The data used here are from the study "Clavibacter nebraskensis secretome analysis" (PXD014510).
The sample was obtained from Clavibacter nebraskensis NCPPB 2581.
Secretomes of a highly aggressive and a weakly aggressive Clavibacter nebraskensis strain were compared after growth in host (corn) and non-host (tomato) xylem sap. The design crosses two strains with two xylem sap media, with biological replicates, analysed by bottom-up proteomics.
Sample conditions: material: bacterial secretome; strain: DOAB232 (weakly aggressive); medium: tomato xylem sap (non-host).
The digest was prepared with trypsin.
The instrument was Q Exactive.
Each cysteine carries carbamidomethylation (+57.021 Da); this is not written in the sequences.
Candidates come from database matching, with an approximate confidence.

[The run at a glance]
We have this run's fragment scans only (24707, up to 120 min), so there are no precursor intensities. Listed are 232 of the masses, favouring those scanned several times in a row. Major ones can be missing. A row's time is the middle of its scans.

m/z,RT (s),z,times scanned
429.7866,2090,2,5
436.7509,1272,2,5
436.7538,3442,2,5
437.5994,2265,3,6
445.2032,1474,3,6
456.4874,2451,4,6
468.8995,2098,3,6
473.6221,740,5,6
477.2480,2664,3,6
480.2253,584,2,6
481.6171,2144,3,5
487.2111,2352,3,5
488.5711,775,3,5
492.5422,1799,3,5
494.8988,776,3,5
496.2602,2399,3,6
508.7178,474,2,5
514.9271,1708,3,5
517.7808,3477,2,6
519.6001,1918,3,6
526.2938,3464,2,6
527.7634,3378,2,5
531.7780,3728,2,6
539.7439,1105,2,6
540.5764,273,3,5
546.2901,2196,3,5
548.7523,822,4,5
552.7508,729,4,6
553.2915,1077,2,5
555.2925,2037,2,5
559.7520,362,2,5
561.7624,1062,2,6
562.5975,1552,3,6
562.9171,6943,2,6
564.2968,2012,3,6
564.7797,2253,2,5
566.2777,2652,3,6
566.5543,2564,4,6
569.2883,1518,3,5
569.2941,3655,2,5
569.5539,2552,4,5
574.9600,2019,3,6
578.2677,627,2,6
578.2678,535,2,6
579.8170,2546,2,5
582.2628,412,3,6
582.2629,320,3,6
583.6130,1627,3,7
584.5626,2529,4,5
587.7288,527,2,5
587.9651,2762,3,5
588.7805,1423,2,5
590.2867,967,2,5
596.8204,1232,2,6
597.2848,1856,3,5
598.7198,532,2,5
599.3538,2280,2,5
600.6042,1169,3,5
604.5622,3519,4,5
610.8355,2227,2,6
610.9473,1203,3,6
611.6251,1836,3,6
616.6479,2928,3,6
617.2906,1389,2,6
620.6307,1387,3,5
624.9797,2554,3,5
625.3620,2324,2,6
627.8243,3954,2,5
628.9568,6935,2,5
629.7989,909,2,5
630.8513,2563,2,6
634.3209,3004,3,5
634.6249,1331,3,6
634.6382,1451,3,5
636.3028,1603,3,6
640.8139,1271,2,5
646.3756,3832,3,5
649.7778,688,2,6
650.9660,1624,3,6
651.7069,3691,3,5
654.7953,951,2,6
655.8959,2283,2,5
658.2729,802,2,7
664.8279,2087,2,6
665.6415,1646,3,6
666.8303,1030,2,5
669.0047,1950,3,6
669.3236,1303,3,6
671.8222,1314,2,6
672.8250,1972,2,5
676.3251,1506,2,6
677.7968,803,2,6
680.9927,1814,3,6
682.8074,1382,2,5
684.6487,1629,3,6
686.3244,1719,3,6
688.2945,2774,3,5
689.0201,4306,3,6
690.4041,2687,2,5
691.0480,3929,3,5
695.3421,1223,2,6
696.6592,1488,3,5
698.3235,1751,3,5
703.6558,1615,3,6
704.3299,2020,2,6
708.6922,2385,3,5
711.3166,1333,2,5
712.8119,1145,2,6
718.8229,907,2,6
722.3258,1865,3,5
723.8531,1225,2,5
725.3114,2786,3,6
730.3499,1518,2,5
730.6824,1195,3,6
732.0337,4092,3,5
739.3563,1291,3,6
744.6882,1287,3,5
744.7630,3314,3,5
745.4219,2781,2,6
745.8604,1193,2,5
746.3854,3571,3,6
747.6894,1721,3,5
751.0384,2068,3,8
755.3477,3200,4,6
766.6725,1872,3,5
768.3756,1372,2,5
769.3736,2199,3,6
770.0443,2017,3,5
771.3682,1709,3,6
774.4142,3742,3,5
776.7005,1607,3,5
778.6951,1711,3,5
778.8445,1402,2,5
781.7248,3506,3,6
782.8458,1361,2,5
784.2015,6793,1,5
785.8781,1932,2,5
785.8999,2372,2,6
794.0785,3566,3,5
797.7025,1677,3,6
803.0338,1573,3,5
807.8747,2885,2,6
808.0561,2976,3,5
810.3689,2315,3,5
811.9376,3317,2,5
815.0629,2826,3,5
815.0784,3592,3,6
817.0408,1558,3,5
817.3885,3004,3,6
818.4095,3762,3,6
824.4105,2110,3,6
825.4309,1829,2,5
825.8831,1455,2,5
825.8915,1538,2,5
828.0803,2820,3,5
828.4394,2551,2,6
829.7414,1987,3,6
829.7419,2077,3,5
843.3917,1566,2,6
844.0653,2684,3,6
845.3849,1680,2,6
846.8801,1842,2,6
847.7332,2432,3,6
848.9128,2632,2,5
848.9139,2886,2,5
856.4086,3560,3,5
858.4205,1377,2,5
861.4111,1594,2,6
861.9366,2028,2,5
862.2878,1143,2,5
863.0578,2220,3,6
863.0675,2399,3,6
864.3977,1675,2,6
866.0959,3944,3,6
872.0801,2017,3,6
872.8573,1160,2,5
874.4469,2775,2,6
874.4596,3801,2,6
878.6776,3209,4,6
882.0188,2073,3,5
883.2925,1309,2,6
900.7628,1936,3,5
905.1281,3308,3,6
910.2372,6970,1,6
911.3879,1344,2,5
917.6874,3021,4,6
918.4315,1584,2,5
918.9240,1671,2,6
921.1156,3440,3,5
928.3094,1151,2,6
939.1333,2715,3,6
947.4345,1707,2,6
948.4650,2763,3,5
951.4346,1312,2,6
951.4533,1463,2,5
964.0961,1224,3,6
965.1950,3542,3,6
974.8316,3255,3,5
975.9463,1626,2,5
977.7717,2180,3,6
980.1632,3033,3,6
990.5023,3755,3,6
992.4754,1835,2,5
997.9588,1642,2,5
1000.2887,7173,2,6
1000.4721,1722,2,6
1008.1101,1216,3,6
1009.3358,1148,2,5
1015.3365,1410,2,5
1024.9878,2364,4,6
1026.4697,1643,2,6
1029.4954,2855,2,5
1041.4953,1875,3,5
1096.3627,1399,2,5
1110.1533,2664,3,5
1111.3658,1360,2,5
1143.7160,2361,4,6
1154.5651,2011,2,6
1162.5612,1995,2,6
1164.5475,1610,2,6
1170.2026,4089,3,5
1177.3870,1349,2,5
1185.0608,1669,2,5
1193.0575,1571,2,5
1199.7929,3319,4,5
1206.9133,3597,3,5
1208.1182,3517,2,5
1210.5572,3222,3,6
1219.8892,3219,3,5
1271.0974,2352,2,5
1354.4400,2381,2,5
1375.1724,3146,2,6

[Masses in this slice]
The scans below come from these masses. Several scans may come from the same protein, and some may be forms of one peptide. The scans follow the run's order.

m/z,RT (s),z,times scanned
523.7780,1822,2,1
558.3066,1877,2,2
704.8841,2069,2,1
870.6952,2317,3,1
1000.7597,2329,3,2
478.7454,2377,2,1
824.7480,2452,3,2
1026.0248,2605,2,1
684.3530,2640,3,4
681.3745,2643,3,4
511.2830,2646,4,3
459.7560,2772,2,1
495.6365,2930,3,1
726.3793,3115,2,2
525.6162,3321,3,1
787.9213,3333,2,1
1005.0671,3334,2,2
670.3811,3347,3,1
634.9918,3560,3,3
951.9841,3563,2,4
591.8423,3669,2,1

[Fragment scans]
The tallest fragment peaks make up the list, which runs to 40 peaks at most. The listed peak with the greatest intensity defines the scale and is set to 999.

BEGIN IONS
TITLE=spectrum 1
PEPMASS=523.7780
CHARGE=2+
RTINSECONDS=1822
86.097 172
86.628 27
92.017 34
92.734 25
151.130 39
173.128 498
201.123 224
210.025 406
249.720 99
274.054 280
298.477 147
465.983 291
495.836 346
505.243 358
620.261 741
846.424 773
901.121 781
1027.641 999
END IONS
Best match: SILLDENSR
Estimated confidence: 75%
Also possible: n/a
Fragment assignments:
L/I immonium: 86.097
a2: 173.128
b2: 201.123
y4: 505.243
y5: 620.261
y7: 846.424

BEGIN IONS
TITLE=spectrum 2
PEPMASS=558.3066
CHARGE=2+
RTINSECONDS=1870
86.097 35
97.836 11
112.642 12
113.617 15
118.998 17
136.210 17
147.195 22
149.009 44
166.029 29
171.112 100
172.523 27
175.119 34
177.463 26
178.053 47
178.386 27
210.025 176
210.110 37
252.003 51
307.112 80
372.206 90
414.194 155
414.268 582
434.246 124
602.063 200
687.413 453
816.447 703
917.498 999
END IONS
Best match: TPTETANLLR
Estimated confidence: 65%
Also possible: n/a
Fragment assignments:
L/I immonium: 86.097
a2: 171.112
y1: 175.119
y6: 687.413
y7: 816.447
y8: 917.498

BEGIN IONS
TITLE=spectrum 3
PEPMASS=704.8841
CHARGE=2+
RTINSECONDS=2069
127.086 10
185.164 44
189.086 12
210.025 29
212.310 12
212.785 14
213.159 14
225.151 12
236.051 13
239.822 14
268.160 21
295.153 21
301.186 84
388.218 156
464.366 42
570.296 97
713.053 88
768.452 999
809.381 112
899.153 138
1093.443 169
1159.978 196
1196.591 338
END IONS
Best match: IVGPNCPGIISPGK
Estimated confidence: 90%
Also possible: n/a
Fragment assignments:
a2: 185.164
b2: 213.159
y3: 301.186
y4: 388.218
y11++: 570.296
y8: 768.452

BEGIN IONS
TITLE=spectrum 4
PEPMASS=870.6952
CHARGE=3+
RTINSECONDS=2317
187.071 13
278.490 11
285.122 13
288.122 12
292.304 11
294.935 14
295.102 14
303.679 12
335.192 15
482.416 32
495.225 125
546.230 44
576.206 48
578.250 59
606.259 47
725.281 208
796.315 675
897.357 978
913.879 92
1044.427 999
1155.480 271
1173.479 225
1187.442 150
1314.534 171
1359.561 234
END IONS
Best match: GDGTQFTGVCQTGEQFTADDCSTK
Estimated confidence: 90%
Also possible: n/a
Fragment assignments:
internal-GE: 187.071
internal-TGE: 288.122
y3: 335.192
y4: 495.225
b6: 606.259
y6: 725.281
y7: 796.315
y8: 897.357
y9: 1044.427
y10-NH3: 1155.480

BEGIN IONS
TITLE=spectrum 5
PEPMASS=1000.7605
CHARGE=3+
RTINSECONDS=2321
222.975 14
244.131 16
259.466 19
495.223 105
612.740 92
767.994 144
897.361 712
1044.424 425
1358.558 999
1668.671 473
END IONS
Compared with scan 4, the neutral mass is about 390.20 Da heavier. Shared peaks include that scan's y4, y8 and y9.
Best match: FDKGDGTQFTGVCQTGEQFTADDCSTK
Estimated confidence: 60%
Also possible: n/a
Fragment assignments:
internal-DK: 244.131
y4: 495.223
y8: 897.361
y9: 1044.424
y12: 1358.558

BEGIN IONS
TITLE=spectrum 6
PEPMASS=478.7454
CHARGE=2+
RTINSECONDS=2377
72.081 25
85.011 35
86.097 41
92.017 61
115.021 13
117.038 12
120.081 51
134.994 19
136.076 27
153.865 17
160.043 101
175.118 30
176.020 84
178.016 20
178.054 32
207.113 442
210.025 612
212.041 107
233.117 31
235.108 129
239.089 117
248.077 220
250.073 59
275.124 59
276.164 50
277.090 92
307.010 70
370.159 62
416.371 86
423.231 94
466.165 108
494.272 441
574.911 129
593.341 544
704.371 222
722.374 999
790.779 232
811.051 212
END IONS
Best match: SFEVAFTR
Estimated confidence: 99%
Also possible: n/a
Fragment assignments:
V immonium: 72.081
F immonium: 120.081
y1: 175.118
a2: 207.113
b2: 235.108
y2: 276.164
y3: 423.231
y4: 494.272
y5: 593.341
y6-H2O: 704.371
y6: 722.374

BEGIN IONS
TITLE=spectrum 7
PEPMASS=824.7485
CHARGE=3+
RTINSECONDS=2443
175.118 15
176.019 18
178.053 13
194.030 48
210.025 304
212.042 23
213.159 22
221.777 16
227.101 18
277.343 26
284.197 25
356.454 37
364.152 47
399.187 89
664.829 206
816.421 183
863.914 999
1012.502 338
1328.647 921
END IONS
Best match: VLAVAEYPSVDPNDVSATKPEDR
Estimated confidence: 90%
Also possible: n/a
Fragment assignments:
y1: 175.118
b2: 213.159
internal-PE: 227.101
b3: 284.197
internal-AEY: 364.152
internal-PSVD: 399.187
y12++: 664.829
y7: 816.421
y16++: 863.914
y12: 1328.647

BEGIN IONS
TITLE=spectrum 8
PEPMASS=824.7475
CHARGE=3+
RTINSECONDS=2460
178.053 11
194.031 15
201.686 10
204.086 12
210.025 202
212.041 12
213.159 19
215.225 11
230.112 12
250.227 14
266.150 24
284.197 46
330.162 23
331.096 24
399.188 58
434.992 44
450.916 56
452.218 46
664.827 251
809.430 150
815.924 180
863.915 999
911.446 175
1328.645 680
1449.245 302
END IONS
The same precursor as scan 7 and at about the same time. Recurring here: that scan's b2, b3, y12, y12++ and y16++.
Best match: VLAVAEYPSVDPNDVSATKPEDR
Estimated confidence: 60%
Also possible: n/a
Fragment assignments:
b2: 213.159
b3: 284.197
internal-PSVD: 399.188
y12++: 664.827
y16++: 863.915
y12: 1328.645

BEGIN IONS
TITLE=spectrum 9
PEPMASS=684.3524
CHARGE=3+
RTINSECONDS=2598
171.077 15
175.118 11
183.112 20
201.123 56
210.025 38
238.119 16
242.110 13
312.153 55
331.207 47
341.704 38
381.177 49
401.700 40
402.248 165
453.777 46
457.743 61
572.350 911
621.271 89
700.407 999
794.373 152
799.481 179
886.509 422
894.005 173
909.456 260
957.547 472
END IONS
Best match: EVTSTGPGTYTASVQGLAGVR
Estimated confidence: 90%
Also possible: n/a
Fragment assignments:
y1: 175.118
a2: 201.123
b3-H2O: 312.153
y3: 331.207
y4: 402.248
y6: 572.350
y7: 700.407
y8: 799.481
y9: 886.509
y10: 957.547

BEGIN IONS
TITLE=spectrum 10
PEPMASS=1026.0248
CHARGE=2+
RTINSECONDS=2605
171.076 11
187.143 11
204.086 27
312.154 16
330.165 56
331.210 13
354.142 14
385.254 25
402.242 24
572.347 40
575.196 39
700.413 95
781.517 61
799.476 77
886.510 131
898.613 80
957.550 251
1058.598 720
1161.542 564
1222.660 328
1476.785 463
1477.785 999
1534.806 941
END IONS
Same neutral mass as scan 9, at another charge and at about the same time. Shared peaks include that scan's y3, y4, y6, y7, y8, y9 and y10.
Best match: EVTSTGPGTYTASVQGLAGVR
Estimated confidence: 99%
Also possible: n/a
Fragment assignments:
b3-H2O: 312.154
b3: 330.165
y3: 331.210
y4: 402.242
y6: 572.347
y7: 700.413
y8: 799.476
y9: 886.510
y10: 957.550
y11: 1058.598
y15: 1476.785

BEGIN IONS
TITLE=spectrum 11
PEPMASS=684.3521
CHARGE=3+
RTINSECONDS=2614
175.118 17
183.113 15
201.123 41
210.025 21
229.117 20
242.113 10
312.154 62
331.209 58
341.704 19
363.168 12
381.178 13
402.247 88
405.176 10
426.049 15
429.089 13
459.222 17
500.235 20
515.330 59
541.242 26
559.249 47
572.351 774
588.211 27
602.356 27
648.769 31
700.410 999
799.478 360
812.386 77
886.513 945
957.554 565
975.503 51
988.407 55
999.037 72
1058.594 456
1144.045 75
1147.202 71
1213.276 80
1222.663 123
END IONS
The same neutral mass as scan 10, in a different charge state and at about the same time. Shared peaks include scan 10's y3, y4, y6, y7, y8, y9, y10 and y11.
Best match: EVTSTGPGTYTASVQGLAGVR
Estimated confidence: 99%
Also possible: n/a
Fragment assignments:
y1: 175.118
a2: 201.123
b2: 229.117
b3-H2O: 312.154
y3: 331.209
y4: 402.247
b5-H2O: 500.235
y5: 515.330
y6: 572.351
y7: 700.410
y8: 799.478
b9-H2O: 812.386
y9: 886.513
y10: 957.554
y11: 1058.594

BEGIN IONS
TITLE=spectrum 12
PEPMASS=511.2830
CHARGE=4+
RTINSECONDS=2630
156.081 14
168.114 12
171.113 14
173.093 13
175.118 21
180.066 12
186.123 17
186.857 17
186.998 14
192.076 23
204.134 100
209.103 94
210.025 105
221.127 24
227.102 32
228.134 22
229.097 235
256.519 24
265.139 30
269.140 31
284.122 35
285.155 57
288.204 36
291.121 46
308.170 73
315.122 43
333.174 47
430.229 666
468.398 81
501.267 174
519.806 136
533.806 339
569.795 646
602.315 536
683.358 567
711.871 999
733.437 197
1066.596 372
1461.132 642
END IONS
Best match: AHVTKPVVAYVAGFTAPEGK
Estimated confidence: 90%
Also possible: n/a
Fragment assignments:
y2-H2O: 186.123
y2: 204.134
b2: 209.103
internal-VAG: 228.134
internal-PEG: 284.122
b3: 308.170
y3: 333.174
y4: 430.229
y5: 501.267
b10++: 533.806
y6: 602.315
b7: 733.437
b10: 1066.596

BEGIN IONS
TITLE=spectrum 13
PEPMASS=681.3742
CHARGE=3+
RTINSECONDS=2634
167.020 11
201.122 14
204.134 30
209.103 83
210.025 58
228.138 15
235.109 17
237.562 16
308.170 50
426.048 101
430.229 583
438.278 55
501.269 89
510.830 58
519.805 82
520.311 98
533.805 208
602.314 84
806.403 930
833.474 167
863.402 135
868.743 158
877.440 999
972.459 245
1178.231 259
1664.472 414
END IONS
The same neutral mass as scan 12, in a different charge state and at about the same time. Shared peaks include that scan's b2, b3, b10++, y2, y4, y5 and y6.
Best match: AHVTKPVVAYVAGFTAPEGK
Estimated confidence: 90%
Also possible: n/a
Fragment assignments:
internal-VT: 201.122
y2: 204.134
b2: 209.103
internal-AY: 235.109
b3: 308.170
y4: 430.229
y5: 501.269
b10++: 533.805
y6: 602.314
y8: 806.403
y9: 877.440

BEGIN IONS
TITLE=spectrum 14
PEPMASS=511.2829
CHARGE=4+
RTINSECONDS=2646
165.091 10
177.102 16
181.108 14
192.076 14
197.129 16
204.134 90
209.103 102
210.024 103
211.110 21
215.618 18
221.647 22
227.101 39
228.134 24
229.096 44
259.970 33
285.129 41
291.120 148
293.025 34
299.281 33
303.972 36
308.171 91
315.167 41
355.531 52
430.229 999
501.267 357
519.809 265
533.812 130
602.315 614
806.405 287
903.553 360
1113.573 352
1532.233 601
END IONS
The same precursor as scan 12 and at about the same time. Shared peaks include scan 12's b2, b3, b10++, y2, y4, y5 and y6.
Best match: AHVTKPVVAYVAGFTAPEGK
Estimated confidence: 90%
Also possible: n/a
Fragment assignments:
a2: 181.108
internal-PV: 197.129
y2: 204.134
b2: 209.103
y4++: 215.618
internal-PE: 227.101
internal-VAG: 228.134
b3: 308.171
y3-H2O: 315.167
y4: 430.229
y5: 501.267
b10++: 533.812
y6: 602.315
y8: 806.405
b9: 903.553

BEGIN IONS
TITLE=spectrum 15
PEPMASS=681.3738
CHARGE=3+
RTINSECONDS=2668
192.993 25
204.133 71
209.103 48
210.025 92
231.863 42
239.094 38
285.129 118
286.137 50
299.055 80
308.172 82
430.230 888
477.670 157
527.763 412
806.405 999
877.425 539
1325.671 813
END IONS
Same precursor as scan 13. Shared peaks include that scan's b2, b3, y2, y4 and y8.
Best match: AHVTKPVVAYVAGFTAPEGK
Estimated confidence: 90%
Also possible: n/a
Fragment assignments:
y2: 204.133
b2: 209.103
b3: 308.172
y4: 430.230
y8: 806.405

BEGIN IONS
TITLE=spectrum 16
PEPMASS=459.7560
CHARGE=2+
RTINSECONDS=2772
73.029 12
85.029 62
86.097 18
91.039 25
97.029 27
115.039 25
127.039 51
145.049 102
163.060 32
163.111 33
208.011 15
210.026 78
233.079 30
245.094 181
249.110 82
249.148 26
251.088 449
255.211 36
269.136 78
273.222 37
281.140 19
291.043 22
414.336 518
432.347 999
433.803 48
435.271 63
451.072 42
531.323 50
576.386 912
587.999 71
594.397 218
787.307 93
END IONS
Best match: none found

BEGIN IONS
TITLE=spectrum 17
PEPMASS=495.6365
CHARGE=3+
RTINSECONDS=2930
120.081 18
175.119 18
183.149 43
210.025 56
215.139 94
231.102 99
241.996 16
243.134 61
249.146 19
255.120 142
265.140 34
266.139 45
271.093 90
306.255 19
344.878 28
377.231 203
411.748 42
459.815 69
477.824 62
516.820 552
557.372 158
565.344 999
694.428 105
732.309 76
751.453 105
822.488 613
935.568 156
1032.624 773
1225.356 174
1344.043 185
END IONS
Best match: ELLPPIAGHGIVLR
Estimated confidence: 99%
Also possible: n/a
Fragment assignments:
y1: 175.119
a2: 215.139
b2: 243.134
y11+++: 377.231
y8++: 411.748
y10++: 516.820
y5: 557.372
y11++: 565.344
y6: 694.428
y7: 751.453
y8: 822.488
y9: 935.568
y10: 1032.624

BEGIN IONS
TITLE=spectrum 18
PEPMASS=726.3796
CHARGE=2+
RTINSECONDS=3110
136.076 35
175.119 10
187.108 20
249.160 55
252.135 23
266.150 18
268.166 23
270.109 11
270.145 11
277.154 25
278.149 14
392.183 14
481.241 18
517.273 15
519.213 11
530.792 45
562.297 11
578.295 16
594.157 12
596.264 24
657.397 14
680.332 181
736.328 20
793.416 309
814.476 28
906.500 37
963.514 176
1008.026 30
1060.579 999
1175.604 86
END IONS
Best match: YLDPGLLYLNDR
Estimated confidence: 99%
Also possible: n/a
Fragment assignments:
Y immonium: 136.076
y1: 175.119
a2: 249.160
internal-PGL: 268.166
internal-DPG: 270.109
b2: 277.154
b3: 392.183
y4: 517.273
y9++: 530.792
internal-PGLLYL: 657.397
y5: 680.332
y6: 793.416
y7: 906.500
y8: 963.514
y9: 1060.579
y10: 1175.604

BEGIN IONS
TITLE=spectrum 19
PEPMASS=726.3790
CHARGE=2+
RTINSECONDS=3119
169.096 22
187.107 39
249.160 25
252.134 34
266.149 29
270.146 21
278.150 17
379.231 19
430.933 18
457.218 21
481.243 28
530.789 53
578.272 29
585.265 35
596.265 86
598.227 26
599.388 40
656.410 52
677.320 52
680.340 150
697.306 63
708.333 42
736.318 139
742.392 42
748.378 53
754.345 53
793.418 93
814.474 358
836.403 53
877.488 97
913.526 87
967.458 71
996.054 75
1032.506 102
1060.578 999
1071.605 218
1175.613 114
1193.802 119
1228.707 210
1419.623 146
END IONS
The same precursor as scan 18 and at about the same time. Shared peaks include that scan's y5, y6, y9, y9++ and y10.
Best match: YLDPGLLYLNDR
Estimated confidence: 90%
Also possible: n/a
Fragment assignments:
a2: 249.160
y9++: 530.789
y5: 680.340
y6: 793.418
y9: 1060.578
y10: 1175.613

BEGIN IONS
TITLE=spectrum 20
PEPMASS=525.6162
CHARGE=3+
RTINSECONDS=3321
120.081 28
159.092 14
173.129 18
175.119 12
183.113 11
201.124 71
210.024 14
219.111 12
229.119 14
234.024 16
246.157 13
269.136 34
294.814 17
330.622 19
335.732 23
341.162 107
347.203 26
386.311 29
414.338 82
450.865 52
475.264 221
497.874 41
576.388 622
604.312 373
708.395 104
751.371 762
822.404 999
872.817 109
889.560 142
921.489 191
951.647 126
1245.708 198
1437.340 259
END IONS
Best match: VTIPGWVAFEQTAR
Estimated confidence: 99%
Also possible: n/a
Fragment assignments:
F immonium: 120.081
W immonium: 159.092
a2: 173.129
y1: 175.119
b2-H2O: 183.113
b2: 201.124
y2: 246.157
internal-PGW: 341.162
y3: 347.203
y4: 475.264
y5: 604.312
y6: 751.371
y7: 822.404
y8: 921.489

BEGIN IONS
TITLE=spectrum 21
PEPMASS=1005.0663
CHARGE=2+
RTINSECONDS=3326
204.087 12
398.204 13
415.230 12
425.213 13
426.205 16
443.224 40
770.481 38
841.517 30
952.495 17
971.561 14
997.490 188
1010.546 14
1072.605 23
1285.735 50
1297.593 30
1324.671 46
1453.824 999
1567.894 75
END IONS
Best match: SNAGIIPATITEAGPIGLVSK
Estimated confidence: 90%
Also possible: n/a
Fragment assignments:
a5: 415.230
b5-H2O: 425.213
b5: 443.224
y8: 770.481
y9: 841.517
y13: 1285.735
y15: 1453.824

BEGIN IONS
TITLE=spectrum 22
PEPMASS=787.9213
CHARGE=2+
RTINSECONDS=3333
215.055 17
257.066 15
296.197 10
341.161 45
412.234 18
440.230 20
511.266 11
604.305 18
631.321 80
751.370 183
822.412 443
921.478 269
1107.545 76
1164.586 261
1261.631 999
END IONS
Same neutral mass as scan 20, in a different charge state and at about the same time. The peaks in common include scan 20's y5, y6, y7 and y8.
Best match: VTIPGWVAFEQTAR
Estimated confidence: 99%
Also possible: n/a
Fragment assignments:
b3-H2O: 296.197
internal-PGW: 341.161
internal-PGWV: 440.230
internal-PGWVA: 511.266
y5: 604.305
y11++: 631.321
y6: 751.370
y7: 822.412
y8: 921.478
y9: 1107.545
y10: 1164.586
y11: 1261.631

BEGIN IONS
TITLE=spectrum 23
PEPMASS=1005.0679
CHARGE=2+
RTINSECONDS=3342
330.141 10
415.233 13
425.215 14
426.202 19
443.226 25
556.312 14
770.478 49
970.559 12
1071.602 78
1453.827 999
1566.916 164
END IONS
Same precursor as scan 21 and at about the same time. Shared peaks include that scan's b5, y8 and y15.
Best match: SNAGIIPATITEAGPIGLVSK
Estimated confidence: 90%
Also possible: n/a
Fragment assignments:
b4: 330.141
a5: 415.233
b5-H2O: 425.215
b5-NH3: 426.202
b5: 443.226
b6: 556.312
y8: 770.478
y10: 970.559
y11: 1071.602
y15: 1453.827
y16: 1566.916

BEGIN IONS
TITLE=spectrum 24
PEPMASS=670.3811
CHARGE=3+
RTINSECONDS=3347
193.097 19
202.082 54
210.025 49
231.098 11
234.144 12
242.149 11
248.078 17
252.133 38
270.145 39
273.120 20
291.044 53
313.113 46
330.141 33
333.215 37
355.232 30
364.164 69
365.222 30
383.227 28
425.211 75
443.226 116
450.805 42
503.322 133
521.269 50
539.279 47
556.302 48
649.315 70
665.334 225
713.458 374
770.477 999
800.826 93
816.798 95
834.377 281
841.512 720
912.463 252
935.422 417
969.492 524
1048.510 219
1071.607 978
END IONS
The same neutral mass as scan 23, at another charge and at about the same time. The peaks in common include that scan's b4, b5, b6, y8 and y11.
Best match: SNAGIIPATITEAGPIGLVSK
Estimated confidence: 99%
Also possible: n/a
Fragment assignments:
b2: 202.082
internal-TE: 231.098
y2: 234.144
internal-AGI: 242.149
internal-PAT-H2O: 252.133
internal-PAT: 270.145
b3: 273.120
b4-NH3: 313.113
b4: 330.141
y3: 333.215
internal-AGII: 355.232
internal-IPAT: 383.227
b5-H2O: 425.211
b5: 443.226
y5: 503.322
b6-NH3: 539.279
b6: 556.302
y7: 713.458
y8: 770.477
y9: 841.512
y11: 1071.607

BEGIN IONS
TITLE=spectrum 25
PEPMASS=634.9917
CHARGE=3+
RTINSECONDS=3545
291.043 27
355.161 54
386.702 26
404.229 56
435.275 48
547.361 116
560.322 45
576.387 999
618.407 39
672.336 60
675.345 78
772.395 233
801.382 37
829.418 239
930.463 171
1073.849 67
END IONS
Best match: STPAADFLGLTGPDGVWAK
Estimated confidence: 90%
Also possible: n/a
Fragment assignments:
internal-PAAD: 355.161
y7++: 386.702
y3: 404.229
y5: 560.322
y6: 675.345
y7: 772.395
y8: 829.418
y9: 930.463

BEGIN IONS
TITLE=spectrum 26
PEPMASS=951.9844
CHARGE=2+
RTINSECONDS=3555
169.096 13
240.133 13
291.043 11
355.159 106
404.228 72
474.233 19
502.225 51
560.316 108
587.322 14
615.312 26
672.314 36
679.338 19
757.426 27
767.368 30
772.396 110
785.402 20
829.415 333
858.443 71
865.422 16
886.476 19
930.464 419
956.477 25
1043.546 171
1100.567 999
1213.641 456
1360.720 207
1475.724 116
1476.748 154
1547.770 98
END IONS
The same neutral mass as scan 25, in a different charge state and at about the same time. Recurring here: scan 25's y3, y5, y7, y8 and y9.
Best match: STPAADFLGLTGPDGVWAK
Estimated confidence: 99%
Also possible: n/a
Fragment assignments:
internal-PA: 169.096
internal-PAA: 240.133
internal-PAAD: 355.159
y3: 404.228
internal-PAADF: 502.225
y5: 560.316
internal-PAADFL: 615.312
y7: 772.396
y8: 829.415
y9: 930.464
y10: 1043.546
y11: 1100.567
y12: 1213.641
y13: 1360.720

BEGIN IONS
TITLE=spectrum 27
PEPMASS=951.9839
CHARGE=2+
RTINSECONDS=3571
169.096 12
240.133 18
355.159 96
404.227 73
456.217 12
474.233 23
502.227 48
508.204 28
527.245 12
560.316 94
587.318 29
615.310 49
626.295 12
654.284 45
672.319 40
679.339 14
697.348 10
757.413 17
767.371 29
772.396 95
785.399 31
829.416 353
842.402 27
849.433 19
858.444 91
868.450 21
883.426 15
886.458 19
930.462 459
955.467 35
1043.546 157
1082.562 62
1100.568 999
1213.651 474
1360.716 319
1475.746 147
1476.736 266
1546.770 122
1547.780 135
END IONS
The same neutral mass as scan 25, in a different charge state and at about the same time. The peaks in common include that scan's y3, y5, y7, y8 and y9.
Best match: STPAADFLGLTGPDGVWAK
Estimated confidence: 99%
Also possible: n/a
Fragment assignments:
internal-PA: 169.096
internal-PAA: 240.133
internal-PAAD: 355.159
y3: 404.227
internal-PAADF: 502.227
y5: 560.316
internal-PAADFL: 615.310
y7: 772.396
y8: 829.416
b9-H2O: 842.402
y17-NH3++: 849.433
y9: 930.462
y10: 1043.546
y11-H2O: 1082.562
y11: 1100.568
y12: 1213.651
y13: 1360.716
y14: 1475.746
y15: 1546.770
y15 iso1: 1547.780

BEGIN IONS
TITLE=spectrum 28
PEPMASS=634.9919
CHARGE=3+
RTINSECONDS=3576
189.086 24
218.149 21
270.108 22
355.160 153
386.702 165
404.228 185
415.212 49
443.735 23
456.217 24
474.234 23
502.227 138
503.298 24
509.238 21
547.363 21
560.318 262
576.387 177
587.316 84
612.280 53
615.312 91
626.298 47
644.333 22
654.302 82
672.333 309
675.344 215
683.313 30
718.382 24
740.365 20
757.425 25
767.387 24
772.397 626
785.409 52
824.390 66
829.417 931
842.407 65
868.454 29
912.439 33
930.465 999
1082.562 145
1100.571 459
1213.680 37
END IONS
Same neutral mass as scan 26, in a different charge state and at about the same time. Shared peaks include that scan's y3, y5, y7, y8, y9 and y11.
Best match: STPAADFLGLTGPDGVWAK
Estimated confidence: 99%
Also possible: n/a
Fragment assignments:
b2: 189.086
y2: 218.149
internal-GPD: 270.108
internal-PAAD: 355.160
y7++: 386.702
y3: 404.228
y8++: 415.212
internal-PAADF: 502.227
y4: 503.298
y5: 560.318
internal-PAADFL: 615.312
y6: 675.344
y7: 772.397
y8: 829.417
b9-H2O: 842.407
y9: 930.465
y11-H2O: 1082.562
y11: 1100.571

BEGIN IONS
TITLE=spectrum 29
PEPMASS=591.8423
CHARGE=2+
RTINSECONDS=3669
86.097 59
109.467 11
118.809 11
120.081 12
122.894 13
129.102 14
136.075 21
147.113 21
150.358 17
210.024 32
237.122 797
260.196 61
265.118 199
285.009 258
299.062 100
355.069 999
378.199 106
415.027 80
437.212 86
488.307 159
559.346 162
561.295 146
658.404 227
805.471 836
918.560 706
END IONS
Best match: TYLFVADLLK
Estimated confidence: 99%
Also possible: n/a
Fragment assignments:
L/I immonium: 86.097
F immonium: 120.081
y1-H2O: 129.102
Y immonium: 136.075
y1: 147.113
a2: 237.122
y2: 260.196
b2: 265.118
b3: 378.199
y4: 488.307
y5: 559.346
y6: 658.404
y7: 805.471
y8: 918.560

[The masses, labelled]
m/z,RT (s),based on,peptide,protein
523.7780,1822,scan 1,SILLDENSR (uncertain),"sucD, if the peptide is right"
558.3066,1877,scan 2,TPTETANLLR (uncertain),"sucD, if the peptide is right"
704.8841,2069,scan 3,IVGPNCPGIISPGK,sucD
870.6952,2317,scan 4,GDGTQFTGVCQTGEQFTADDCSTK,sbtB
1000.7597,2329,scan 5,FDKGDGTQFTGVCQTGEQFTADDCSTK (uncertain),"sbtB, if the peptide is right"
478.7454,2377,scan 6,SFEVAFTR,sbtB
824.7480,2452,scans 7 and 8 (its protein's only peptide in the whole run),VLAVAEYPSVDPNDVSATKPEDR,ftsI (rests on one peptide)
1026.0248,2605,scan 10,EVTSTGPGTYTASVQGLAGVR,sbtB
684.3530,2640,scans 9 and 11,EVTSTGPGTYTASVQGLAGVR,sbtB
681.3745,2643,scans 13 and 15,AHVTKPVVAYVAGFTAPEGK,sucD
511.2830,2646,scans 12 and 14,AHVTKPVVAYVAGFTAPEGK,sucD
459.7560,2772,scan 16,unassigned,-
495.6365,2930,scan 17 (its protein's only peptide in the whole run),ELLPPIAGHGIVLR,guaB1 (rests on one peptide)
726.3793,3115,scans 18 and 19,YLDPGLLYLNDR,sbtB
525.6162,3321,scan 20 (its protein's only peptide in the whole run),VTIPGWVAFEQTAR,hupB (rests on one peptide)
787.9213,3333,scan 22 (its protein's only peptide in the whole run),VTIPGWVAFEQTAR,hupB (rests on one peptide)
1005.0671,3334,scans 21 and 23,SNAGIIPATITEAGPIGLVSK,sucD
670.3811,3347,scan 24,SNAGIIPATITEAGPIGLVSK,sucD
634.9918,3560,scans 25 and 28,STPAADFLGLTGPDGVWAK,sbtB
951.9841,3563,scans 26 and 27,STPAADFLGLTGPDGVWAK,sbtB
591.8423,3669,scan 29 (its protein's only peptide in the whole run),TYLFVADLLK,"Sugar ABC transporter, substrate-binding protein (A0AAI8ZJY0) (rests on one peptide)"

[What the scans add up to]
- Scans 3, 12, 13, 14, 15, 21, 23 and 24: 3 peptides of Succinate--CoA ligase [ADP-forming] subunit alpha (sucD, A0AAI9ELE5). These scans cover residues 125-159 and 228-247 of its 295 residues. Scans 1 and 2 may belong here too.
- Scans 4, 6, 9, 10, 11, 18, 19, 25, 26, 27 and 28: 5 peptides of Secreted serine protease, peptidase family S8A (sbtB, A0AAI8ZK50). These scans cover residues 166-184, 236-259, 680-691, 734-754 and 772-779 of its 1204 residues. Scan 5 may belong here too.